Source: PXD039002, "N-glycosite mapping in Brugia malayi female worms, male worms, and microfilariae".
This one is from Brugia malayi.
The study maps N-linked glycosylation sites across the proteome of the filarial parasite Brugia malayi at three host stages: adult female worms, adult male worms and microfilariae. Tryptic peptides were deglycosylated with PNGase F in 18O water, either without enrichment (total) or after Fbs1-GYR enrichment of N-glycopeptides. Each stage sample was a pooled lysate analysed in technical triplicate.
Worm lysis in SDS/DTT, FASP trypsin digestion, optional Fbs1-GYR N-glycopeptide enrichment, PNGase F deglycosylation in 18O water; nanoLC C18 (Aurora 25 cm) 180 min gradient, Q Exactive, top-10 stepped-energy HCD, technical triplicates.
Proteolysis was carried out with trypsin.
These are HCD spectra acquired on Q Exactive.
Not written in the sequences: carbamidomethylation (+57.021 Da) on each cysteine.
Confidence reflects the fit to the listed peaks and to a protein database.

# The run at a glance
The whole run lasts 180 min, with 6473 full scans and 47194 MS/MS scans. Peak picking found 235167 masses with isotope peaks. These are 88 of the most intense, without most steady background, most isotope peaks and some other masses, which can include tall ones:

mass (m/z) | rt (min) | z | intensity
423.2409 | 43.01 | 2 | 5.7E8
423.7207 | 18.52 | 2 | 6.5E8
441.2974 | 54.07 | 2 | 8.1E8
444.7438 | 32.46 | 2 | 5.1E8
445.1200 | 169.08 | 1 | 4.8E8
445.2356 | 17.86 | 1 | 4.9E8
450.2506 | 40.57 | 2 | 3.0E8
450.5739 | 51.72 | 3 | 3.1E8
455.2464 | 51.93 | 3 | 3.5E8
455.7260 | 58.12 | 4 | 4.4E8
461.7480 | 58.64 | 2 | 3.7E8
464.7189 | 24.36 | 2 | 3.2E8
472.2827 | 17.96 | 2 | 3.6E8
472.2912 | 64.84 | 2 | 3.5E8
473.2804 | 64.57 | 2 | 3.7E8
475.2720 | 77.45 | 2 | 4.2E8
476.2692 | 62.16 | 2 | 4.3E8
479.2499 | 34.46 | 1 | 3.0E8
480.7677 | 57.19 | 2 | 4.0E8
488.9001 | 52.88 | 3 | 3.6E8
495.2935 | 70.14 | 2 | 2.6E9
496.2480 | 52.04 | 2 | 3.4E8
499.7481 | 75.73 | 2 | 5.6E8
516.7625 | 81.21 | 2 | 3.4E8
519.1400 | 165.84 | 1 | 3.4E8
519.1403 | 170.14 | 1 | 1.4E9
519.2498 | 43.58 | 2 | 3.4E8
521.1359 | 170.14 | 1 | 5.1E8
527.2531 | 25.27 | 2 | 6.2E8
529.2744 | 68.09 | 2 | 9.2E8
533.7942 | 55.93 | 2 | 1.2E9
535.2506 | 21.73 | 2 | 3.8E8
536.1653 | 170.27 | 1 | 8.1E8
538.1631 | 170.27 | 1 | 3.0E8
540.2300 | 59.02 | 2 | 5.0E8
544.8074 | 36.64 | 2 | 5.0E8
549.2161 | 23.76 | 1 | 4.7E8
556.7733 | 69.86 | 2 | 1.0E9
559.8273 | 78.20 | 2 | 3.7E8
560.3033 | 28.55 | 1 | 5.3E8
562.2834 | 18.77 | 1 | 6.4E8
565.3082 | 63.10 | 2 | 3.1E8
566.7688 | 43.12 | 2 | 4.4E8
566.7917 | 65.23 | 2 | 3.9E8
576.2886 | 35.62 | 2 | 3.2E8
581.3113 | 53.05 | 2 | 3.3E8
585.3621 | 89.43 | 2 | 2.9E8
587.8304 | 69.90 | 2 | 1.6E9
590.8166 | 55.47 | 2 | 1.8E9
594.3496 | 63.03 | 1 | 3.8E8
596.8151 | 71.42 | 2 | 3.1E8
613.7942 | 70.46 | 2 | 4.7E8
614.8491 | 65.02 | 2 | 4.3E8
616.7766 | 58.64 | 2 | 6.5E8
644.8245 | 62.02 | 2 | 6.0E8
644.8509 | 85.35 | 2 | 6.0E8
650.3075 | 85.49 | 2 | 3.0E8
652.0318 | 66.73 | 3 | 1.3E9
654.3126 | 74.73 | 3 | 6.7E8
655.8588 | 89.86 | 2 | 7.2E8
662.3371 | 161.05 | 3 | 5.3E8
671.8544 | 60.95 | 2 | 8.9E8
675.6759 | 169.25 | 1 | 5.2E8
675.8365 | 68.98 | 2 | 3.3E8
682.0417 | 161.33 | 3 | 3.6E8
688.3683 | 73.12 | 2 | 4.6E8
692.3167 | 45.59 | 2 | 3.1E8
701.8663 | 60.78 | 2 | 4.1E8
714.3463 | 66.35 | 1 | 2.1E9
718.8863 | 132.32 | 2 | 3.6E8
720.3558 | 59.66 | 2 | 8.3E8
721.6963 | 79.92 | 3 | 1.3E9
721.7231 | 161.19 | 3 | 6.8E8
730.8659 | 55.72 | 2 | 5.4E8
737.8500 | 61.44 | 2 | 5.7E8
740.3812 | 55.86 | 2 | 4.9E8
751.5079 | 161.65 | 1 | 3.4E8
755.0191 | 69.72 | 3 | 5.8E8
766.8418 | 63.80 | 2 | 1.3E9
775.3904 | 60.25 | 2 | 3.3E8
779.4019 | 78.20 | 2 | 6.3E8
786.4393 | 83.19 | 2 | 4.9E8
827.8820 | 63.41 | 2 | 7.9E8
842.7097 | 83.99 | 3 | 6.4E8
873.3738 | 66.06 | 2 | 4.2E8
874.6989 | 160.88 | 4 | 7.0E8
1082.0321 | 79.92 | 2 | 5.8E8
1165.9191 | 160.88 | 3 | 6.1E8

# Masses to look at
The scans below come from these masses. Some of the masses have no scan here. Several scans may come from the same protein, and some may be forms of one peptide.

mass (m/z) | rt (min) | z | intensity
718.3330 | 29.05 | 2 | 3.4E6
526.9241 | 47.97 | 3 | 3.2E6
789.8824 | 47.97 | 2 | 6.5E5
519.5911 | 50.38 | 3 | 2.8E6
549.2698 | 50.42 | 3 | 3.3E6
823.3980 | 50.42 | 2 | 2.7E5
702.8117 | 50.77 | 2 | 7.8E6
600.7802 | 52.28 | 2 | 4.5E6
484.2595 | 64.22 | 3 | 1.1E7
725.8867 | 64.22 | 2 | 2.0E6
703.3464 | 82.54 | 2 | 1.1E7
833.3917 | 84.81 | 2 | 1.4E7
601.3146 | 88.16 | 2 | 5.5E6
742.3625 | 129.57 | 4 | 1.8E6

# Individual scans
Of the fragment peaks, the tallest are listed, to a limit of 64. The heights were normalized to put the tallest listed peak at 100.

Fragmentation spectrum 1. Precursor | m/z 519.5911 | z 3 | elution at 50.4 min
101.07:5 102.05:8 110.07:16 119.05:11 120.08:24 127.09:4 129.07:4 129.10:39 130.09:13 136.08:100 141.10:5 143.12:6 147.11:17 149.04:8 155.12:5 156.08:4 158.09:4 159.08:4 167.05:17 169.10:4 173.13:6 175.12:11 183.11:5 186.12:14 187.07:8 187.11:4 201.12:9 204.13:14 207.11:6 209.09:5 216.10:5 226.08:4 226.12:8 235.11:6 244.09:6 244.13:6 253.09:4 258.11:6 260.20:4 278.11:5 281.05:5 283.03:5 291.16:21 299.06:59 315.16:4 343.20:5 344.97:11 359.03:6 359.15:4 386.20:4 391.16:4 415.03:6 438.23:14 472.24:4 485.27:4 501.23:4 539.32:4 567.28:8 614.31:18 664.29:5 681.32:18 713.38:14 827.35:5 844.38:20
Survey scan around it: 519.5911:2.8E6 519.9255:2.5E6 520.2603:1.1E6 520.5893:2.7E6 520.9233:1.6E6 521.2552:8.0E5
Candidate peptides: {"IDKDAAVYNEFSGK": "99%"}
Annotated peaks: 147.11 [y1], 204.13 [y2], 291.16 [y3], 438.23 [y4], 567.28 [y5], 681.32 [y6], 844.38 [y7], 472.24 [b4], 614.31 [b6], 713.38 [b7], 129.10 [y1-H2O], 130.09 [y1-NH3], 186.12 [y2-H2O], 187.11 [y2-NH3], 664.29 [y6-NH3], 827.35 [y7-NH3], 201.12 [a2], 159.08 [internal DA-CO], 187.07 [internal DA], 207.11 [internal FS-CO], 216.10 [internal NE-CO], 226.08 [internal NE-H2O], 235.11 [internal FS], 244.09 [internal NE], 244.13 [internal DK], 258.11 [internal DAA], 278.11 [internal YN], 315.16 [internal KDA], 359.15 [internal DKD], 386.20 [internal KDAA], 391.16 [internal NEF], 102.05 [immonium E], 120.08 [immonium F], 136.08 [immonium Y]

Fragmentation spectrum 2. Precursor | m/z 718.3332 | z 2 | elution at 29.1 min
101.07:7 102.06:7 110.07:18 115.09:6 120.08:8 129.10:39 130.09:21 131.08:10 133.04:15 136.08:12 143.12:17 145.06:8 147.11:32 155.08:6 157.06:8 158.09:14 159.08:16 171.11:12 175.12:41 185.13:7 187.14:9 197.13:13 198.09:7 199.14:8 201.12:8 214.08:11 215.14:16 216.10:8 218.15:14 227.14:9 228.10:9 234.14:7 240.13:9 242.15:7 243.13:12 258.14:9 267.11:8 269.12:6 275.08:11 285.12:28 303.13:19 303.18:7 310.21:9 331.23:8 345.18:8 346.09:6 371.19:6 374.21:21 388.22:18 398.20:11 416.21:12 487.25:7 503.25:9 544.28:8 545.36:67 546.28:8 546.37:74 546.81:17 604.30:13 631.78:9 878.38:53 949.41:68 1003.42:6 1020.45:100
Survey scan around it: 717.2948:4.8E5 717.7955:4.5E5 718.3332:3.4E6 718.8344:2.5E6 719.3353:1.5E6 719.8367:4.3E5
Candidate peptides: {"ASSGIAACNTEAQR": "99%"}
Annotated peaks: 175.12 [y1], 303.18 [y2], 374.21 [y3], 503.25 [y4], 604.30 [y5], 878.38 [y7], 949.41 [y8], 1020.45 [y9], 159.08 [b2], 303.13 [b4], 416.21 [b5], 487.25 [b6], 158.09 [y1-NH3], 1003.42 [y9-NH3], 228.10 [b3-H2O], 285.12 [b4-H2O], 398.20 [b5-H2O], 131.08 [a2], 388.22 [a5], 143.12 [internal GI-CO], 145.06 [internal SG], 171.11 [internal GI], 185.13 [internal IA], 198.09 [internal NT-H2O], 216.10 [internal NT], 240.13 [internal SGI-H2O], 242.15 [internal GIA], 258.14 [internal SGI], 275.08 [internal CN], 345.18 [internal SSGI], 101.07 [immonium Q], 102.06 [immonium E], 133.04 [immonium C(cam)]

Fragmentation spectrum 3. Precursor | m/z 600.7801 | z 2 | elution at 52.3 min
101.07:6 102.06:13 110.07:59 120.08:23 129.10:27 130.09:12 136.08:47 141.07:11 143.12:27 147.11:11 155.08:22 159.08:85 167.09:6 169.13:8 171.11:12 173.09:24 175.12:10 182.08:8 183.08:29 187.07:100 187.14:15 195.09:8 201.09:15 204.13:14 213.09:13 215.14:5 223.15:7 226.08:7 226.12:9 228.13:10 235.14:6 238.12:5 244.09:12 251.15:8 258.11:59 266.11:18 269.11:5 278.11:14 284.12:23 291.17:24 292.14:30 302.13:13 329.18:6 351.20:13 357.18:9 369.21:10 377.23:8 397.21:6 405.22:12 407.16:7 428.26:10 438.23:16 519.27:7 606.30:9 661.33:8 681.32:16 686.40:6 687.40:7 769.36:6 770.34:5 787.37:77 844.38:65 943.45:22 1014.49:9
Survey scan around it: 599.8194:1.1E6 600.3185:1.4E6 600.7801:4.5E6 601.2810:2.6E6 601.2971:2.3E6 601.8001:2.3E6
Against scan 1, the neutral mass is about 356.21 Da lighter. The peaks in common include that scan's y1, y2, y3, y4, y6 and y7. Shifted by that mass: that scan's b6 to 258.11 (b3 here), b7 to 357.18 (b4 here).
Candidate peptides: {"DAAVYNEFSGK": "99%"}
Annotated peaks: 147.11 [y1], 204.13 [y2], 291.17 [y3], 438.23 [y4], 681.32 [y6], 844.38 [y7], 943.45 [y8], 1014.49 [y9], 187.07 [b2], 258.11 [b3], 357.18 [b4], 129.10 [y1-H2O], 130.09 [y1-NH3], 159.08 [a2], 329.18 [a4], 143.12 [internal AV-CO], 171.11 [internal AV], 226.08 [internal NE-H2O], 244.09 [internal NE], 278.11 [internal YN], 407.16 [internal YNE], 102.06 [immonium E], 120.08 [immonium F], 136.08 [immonium Y]

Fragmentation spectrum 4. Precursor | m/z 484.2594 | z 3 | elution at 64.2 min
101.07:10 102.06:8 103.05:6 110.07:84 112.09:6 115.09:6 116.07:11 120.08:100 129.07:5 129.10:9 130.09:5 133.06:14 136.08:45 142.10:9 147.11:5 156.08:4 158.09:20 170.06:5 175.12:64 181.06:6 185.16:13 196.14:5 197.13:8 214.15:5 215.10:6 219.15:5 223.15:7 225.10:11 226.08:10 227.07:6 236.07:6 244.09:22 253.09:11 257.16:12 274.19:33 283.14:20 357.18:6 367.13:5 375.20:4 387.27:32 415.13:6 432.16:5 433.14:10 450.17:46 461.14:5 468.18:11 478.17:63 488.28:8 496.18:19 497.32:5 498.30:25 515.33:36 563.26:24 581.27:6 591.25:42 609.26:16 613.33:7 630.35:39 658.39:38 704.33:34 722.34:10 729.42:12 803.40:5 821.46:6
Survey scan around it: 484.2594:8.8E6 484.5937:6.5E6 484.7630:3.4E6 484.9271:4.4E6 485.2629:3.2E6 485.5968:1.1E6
Candidate peptides: {"ENDHILVDQLVR": "99%"}
Annotated peaks: 175.12 [y1], 274.19 [y2], 387.27 [y3], 515.33 [y4], 630.35 [y5], 729.42 [y6], 244.09 [b2], 496.18 [b4], 609.26 [b5], 722.34 [b6], 158.09 [y1-NH3], 257.16 [y2-NH3], 497.32 [y4-H2O], 498.30 [y4-NH3], 613.33 [y5-NH3], 226.08 [b2-H2O], 227.07 [b2-NH3], 478.17 [b4-H2O], 591.25 [b5-H2O], 704.33 [b6-H2O], 803.40 [b7-H2O], 102.06 [a1], 468.18 [a4], 581.27 [a5], 215.10 [internal VD], 225.10 [internal DH-CO], 253.09 [internal DH], 357.18 [internal DQL], 367.13 [internal NDH], 101.07 [immonium Q], 110.07 [immonium H], 112.09 [immonium R-NH3]

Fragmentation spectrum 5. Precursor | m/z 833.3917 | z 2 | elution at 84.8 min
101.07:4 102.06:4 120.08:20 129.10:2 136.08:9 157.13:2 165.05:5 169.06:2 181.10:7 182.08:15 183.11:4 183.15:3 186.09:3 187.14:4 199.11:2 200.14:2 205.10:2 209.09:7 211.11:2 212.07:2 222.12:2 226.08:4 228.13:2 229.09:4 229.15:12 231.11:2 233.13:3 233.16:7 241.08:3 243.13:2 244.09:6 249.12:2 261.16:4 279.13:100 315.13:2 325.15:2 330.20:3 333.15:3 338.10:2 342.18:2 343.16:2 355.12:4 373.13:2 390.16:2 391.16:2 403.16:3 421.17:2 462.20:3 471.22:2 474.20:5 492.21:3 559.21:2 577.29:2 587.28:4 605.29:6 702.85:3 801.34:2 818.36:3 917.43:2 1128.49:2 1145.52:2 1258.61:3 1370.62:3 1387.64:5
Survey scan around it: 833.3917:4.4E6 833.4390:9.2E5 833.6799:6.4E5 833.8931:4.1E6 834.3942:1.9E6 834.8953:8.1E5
Candidate peptides: {"IFGQENEVNNIEPY": "99%"}
Annotated peaks: 182.08 [y1], 279.13 [y2], 261.16 [b2], 818.36 [b7], 917.43 [b8], 1145.52 [b10], 1258.61 [b11], 1387.64 [b12], 390.16 [y3-H2O], 801.34 [b7-NH3], 1128.49 [b10-NH3], 1370.62 [b12-NH3], 233.16 [a2], 186.09 [internal GQ], 200.14 [internal NI-CO], 205.10 [internal FG], 226.08 [internal EN-H2O], 228.13 [internal NI], 229.09 [internal NN], 243.13 [internal IE], 244.09 [internal EN], 315.13 [internal GQE], 325.15 [internal NEV-H2O], 333.15 [internal FGQ], 342.18 [internal NNI], 343.16 [internal NEV], 355.12 [internal ENE-H2O], 373.13 [internal ENE], 462.20 [internal FGQE], 471.22 [internal NNIE], 101.07 [immonium Q], 102.06 [immonium E], 120.08 [immonium F], 136.08 [immonium Y]

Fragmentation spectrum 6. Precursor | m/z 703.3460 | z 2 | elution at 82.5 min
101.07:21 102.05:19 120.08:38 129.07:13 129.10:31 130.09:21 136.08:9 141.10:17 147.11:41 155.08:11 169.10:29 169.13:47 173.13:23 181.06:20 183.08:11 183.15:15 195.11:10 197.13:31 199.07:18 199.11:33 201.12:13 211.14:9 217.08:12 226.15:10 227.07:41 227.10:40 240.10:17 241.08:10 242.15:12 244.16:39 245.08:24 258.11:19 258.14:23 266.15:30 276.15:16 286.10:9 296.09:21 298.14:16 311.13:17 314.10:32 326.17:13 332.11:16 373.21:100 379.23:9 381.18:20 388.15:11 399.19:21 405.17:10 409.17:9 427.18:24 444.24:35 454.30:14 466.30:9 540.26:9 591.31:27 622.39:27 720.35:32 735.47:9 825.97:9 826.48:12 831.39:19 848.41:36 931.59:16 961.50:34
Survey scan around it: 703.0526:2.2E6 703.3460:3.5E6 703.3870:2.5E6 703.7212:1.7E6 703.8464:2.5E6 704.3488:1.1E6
Candidate peptides: {"EDSLLQEFAPEK": "99%"}
Annotated peaks: 147.11 [y1], 276.15 [y2], 373.21 [y3], 444.24 [y4], 591.31 [y5], 720.35 [y6], 848.41 [y7], 961.50 [y8], 245.08 [b2], 332.11 [b3], 129.10 [y1-H2O], 130.09 [y1-NH3], 258.14 [y2-H2O], 831.39 [y7-NH3], 227.07 [b2-H2O], 314.10 [b3-H2O], 427.18 [b4-H2O], 540.26 [b5-H2O], 102.05 [a1], 217.08 [a2], 141.10 [internal AP-CO], 169.10 [internal AP], 173.13 [internal SL-CO], 199.11 [internal PE-CO], 201.12 [internal SL], 227.10 [internal PE], 240.10 [internal QE-H2O], 242.15 [internal LQ], 258.11 [internal QE], 298.14 [internal APE], 405.17 [internal QEF], 101.07 [immonium Q], 120.08 [immonium F]

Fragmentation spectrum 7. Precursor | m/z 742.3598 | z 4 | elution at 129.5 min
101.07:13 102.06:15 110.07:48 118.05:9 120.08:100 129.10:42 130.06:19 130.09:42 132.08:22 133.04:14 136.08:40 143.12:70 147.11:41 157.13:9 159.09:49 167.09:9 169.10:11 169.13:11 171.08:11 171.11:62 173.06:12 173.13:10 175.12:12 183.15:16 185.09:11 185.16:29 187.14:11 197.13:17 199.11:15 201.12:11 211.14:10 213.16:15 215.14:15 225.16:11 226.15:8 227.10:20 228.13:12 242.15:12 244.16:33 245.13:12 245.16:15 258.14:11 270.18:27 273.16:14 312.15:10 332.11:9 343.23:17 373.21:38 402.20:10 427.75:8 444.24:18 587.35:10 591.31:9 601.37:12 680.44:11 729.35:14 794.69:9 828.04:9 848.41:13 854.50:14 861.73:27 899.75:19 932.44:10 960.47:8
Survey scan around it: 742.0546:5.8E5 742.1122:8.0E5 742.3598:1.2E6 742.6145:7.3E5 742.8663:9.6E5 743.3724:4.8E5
Candidate peptides: {"AVVLTTGGFSCDHSKEDSLLQEFAPEK selected as M+1": "85%"}
Annotated peaks: 147.11 [y1], 373.21 [y3], 444.24 [y4], 591.31 [y5], 848.41 [y7], 828.04 [y22+++], 861.73 [y23+++], 932.44 [y25+++], 171.11 [b2], 270.18 [b3], 129.10 [y1-H2O], 130.09 [y1-NH3], 258.14 [y2-H2O], 143.12 [a2], 169.10 [internal AP], 173.13 [internal SL-CO], 185.16 [internal VL-CO], 187.14 [internal LT-CO], 197.13 [internal LT-H2O], 199.11 [internal PE-CO], 201.12 [internal SL], 213.16 [internal VL], 215.14 [internal LT], 227.10 [internal PE], 242.15 [internal LQ], 332.11 [internal EDS], 101.07 [immonium Q], 102.06 [immonium E], 110.07 [immonium H], 120.08 [immonium F], 133.04 [immonium C(cam)]

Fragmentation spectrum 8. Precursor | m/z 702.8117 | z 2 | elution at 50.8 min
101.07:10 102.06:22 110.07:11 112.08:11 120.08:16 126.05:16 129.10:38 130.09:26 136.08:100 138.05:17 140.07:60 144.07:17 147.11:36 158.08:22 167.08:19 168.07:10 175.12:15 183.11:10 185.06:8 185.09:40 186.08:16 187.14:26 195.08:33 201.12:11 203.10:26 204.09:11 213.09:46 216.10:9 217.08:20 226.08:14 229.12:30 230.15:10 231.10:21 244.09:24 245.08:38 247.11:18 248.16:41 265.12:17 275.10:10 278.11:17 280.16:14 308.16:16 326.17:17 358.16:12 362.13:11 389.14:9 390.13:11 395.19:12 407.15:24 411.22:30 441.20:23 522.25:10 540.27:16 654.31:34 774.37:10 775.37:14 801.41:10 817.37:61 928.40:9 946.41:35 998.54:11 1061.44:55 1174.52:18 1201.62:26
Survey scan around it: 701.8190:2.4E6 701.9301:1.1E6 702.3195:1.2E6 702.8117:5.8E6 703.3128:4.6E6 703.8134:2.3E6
Candidate peptides: {"ETLDEYNEYTK": "99%"}
Annotated peaks: 147.11 [y1], 248.16 [y2], 411.22 [y3], 540.27 [y4], 654.31 [y5], 817.37 [y6], 946.41 [y7], 1061.44 [y8], 1174.52 [y9], 231.10 [b2], 129.10 [y1-H2O], 130.09 [y1-NH3], 230.15 [y2-H2O], 522.25 [y4-H2O], 928.40 [y7-H2O], 213.09 [b2-H2O], 326.17 [b3-H2O], 441.20 [b4-H2O], 102.06 [a1], 203.10 [a2], 201.12 [internal LD-CO], 216.10 [internal NE-CO], 217.08 [internal DE-CO], 226.08 [internal NE-H2O], 229.12 [internal LD], 244.09 [internal NE], 245.08 [internal DE], 247.11 [internal YT-H2O], 265.12 [internal YT], 278.11 [internal YN], 358.16 [internal LDE], 389.14 [internal EYN-H2O], 407.15 [internal EYN], 136.08 [immonium Y]

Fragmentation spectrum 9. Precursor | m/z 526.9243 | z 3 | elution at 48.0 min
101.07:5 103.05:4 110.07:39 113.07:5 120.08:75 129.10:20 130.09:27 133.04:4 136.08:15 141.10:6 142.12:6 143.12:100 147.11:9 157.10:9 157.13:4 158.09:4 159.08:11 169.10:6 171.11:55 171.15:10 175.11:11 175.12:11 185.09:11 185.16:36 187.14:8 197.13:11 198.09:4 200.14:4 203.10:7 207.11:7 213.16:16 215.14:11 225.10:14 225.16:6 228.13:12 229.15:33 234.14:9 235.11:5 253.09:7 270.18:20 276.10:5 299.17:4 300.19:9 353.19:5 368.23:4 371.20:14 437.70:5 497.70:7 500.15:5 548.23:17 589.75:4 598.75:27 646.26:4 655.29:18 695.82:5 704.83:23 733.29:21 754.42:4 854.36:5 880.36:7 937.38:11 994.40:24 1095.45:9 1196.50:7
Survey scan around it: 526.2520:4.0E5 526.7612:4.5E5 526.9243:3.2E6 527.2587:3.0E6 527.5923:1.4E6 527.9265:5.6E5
Candidate peptides: {"AVVLTTGGFSCDHSK": "99%"}
Annotated peaks: 147.11 [y1], 234.14 [y2], 371.20 [y3], 646.26 [y5], 733.29 [y6], 880.36 [y7], 937.38 [y8], 994.40 [y9], 497.70 [y9++], 1095.45 [y10], 548.23 [y10++], 1196.50 [y11], 598.75 [y11++], 655.29 [y12++], 704.83 [y13++], 171.11 [b2], 270.18 [b3], 129.10 [y1-H2O], 130.09 [y1-NH3], 353.19 [y3-H2O], 235.11 [y4-NH3++], 589.75 [y11-H2O++], 695.82 [y13-H2O++], 143.12 [a2], 159.08 [internal TG], 175.11 [internal TT-CO], 185.09 [internal TT-H2O], 185.16 [internal VL-CO], 187.14 [internal LT-CO], 197.13 [internal LT-H2O], 203.10 [internal TT], 213.16 [internal VL], 215.14 [internal LT], 225.10 [internal HS], 253.09 [internal DH], 500.15 [internal SCDH], 110.07 [immonium H], 120.08 [immonium F], 133.04 [immonium C(cam)]

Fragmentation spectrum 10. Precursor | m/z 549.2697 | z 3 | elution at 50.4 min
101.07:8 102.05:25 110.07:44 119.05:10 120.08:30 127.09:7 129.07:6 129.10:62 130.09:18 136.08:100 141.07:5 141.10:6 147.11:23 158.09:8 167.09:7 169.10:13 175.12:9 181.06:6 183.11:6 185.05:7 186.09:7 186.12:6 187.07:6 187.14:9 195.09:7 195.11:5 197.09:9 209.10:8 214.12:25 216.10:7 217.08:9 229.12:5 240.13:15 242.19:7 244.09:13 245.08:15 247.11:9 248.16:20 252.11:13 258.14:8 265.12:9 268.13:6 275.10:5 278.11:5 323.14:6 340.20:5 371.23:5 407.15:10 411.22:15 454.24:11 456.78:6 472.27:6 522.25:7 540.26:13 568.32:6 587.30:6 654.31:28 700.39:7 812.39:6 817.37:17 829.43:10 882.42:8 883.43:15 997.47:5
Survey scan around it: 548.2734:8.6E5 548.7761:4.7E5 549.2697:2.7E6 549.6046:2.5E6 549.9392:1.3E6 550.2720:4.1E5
Against scan 8, this peptide measures about 241.18 Da heavier. Shared peaks include scan 8's y1, y2, y3, y4, y5 and y6. Moved by the same mass: that scan's b2 to 472.27 (b4 here).
Candidate peptides: {"LKETLDEYNEYTK": "99%"}
Annotated peaks: 147.11 [y1], 248.16 [y2], 411.22 [y3], 540.26 [y4], 654.31 [y5], 817.37 [y6], 242.19 [b2], 371.23 [b3], 472.27 [b4], 700.39 [b6], 829.43 [b7], 129.10 [y1-H2O], 130.09 [y1-NH3], 522.25 [y4-H2O], 812.39 [b7-NH3], 407.15 [internal EYN], 102.05 [immonium E], 136.08 [immonium Y]

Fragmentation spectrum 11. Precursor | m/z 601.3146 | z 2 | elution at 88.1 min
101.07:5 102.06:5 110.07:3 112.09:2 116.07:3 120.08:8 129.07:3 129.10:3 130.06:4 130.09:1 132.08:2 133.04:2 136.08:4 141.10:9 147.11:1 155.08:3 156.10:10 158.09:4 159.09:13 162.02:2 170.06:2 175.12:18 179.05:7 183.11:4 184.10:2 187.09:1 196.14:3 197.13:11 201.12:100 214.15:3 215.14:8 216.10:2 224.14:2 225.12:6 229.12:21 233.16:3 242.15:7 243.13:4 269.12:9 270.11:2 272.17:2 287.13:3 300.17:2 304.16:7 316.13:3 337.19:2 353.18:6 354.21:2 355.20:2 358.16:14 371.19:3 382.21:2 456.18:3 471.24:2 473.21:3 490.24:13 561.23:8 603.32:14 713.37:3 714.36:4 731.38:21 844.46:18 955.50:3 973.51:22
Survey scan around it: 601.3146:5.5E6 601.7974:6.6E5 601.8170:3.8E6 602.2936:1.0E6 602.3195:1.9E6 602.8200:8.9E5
Candidate peptides: {"DIEIQLWER": "99%"}
Annotated peaks: 175.12 [y1], 304.16 [y2], 490.24 [y3], 603.32 [y4], 731.38 [y5], 844.46 [y6], 973.51 [y7], 229.12 [b2], 358.16 [b3], 471.24 [b4], 158.09 [y1-NH3], 287.13 [y2-NH3], 473.21 [y3-NH3], 713.37 [y5-H2O], 714.36 [y5-NH3], 955.50 [y7-H2O], 201.12 [a2], 214.15 [internal IQ-CO], 215.14 [internal IE-CO], 225.12 [internal IE-H2O], 242.15 [internal IQ], 243.13 [internal IE], 272.17 [internal LW-CO], 300.17 [internal LW], 316.13 [internal WE], 353.18 [internal EIQ-H2O], 371.19 [internal EIQ], 101.07 [immonium Q], 102.06 [immonium E], 112.09 [immonium R-NH3], 159.09 [immonium W]

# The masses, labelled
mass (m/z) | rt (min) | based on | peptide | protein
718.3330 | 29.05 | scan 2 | ASSGIAACNTEAQR | fumarate reductase (NADH) (A0A4E9EZ85)
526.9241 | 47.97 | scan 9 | AVVLTTGGFSCDHSK | fumarate reductase (NADH) (A0A4E9EZ85)
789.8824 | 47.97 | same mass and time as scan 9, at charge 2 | AVVLTTGGFSCDHSK | fumarate reductase (NADH) (A0A4E9EZ85)
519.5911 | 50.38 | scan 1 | IDKDAAVYNEFSGK | fumarate reductase (NADH) (A0A4E9EZ85)
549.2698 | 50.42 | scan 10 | LKETLDEYNEYTK | fumarate reductase (NADH) (A0A4E9EZ85)
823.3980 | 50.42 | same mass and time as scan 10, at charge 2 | LKETLDEYNEYTK | fumarate reductase (NADH) (A0A4E9EZ85)
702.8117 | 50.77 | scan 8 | ETLDEYNEYTK | fumarate reductase (NADH) (A0A4E9EZ85)
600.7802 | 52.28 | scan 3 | DAAVYNEFSGK | fumarate reductase (NADH) (A0A4E9EZ85)
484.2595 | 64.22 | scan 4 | ENDHILVDQLVR | fumarate reductase (NADH) (A0A4E9EZ85)
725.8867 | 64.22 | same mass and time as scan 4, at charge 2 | ENDHILVDQLVR | fumarate reductase (NADH) (A0A4E9EZ85)
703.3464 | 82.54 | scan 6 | EDSLLQEFAPEK | fumarate reductase (NADH) (A0A4E9EZ85)
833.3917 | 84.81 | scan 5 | IFGQENEVNNIEPY | Bm6282 (A0A7I4KKW7)
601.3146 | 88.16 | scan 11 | DIEIQLWER | Bm6282 (A0A7I4KKW7)
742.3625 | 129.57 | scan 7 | AVVLTTGGFSCDHSKEDSLLQEFAPEK selected as M+1 | fumarate reductase (NADH) (A0A4E9EZ85)

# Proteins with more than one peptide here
- Scans 1, 2, 3, 4, 6, 7, 8, 9 and 10: 9 peptides of fumarate reductase (NADH) (Bm4209, A0A4E9EZ85). These scans cover residues 80-93, 115-126, 246-272, 420-432 and 473-486 of its 543 residues.
- Scans 5 and 11: 2 peptides of Bm6282 (Bm6282, A0A7I4KKW7). These scans cover residues 40-48 and 70-83 of its 134 residues.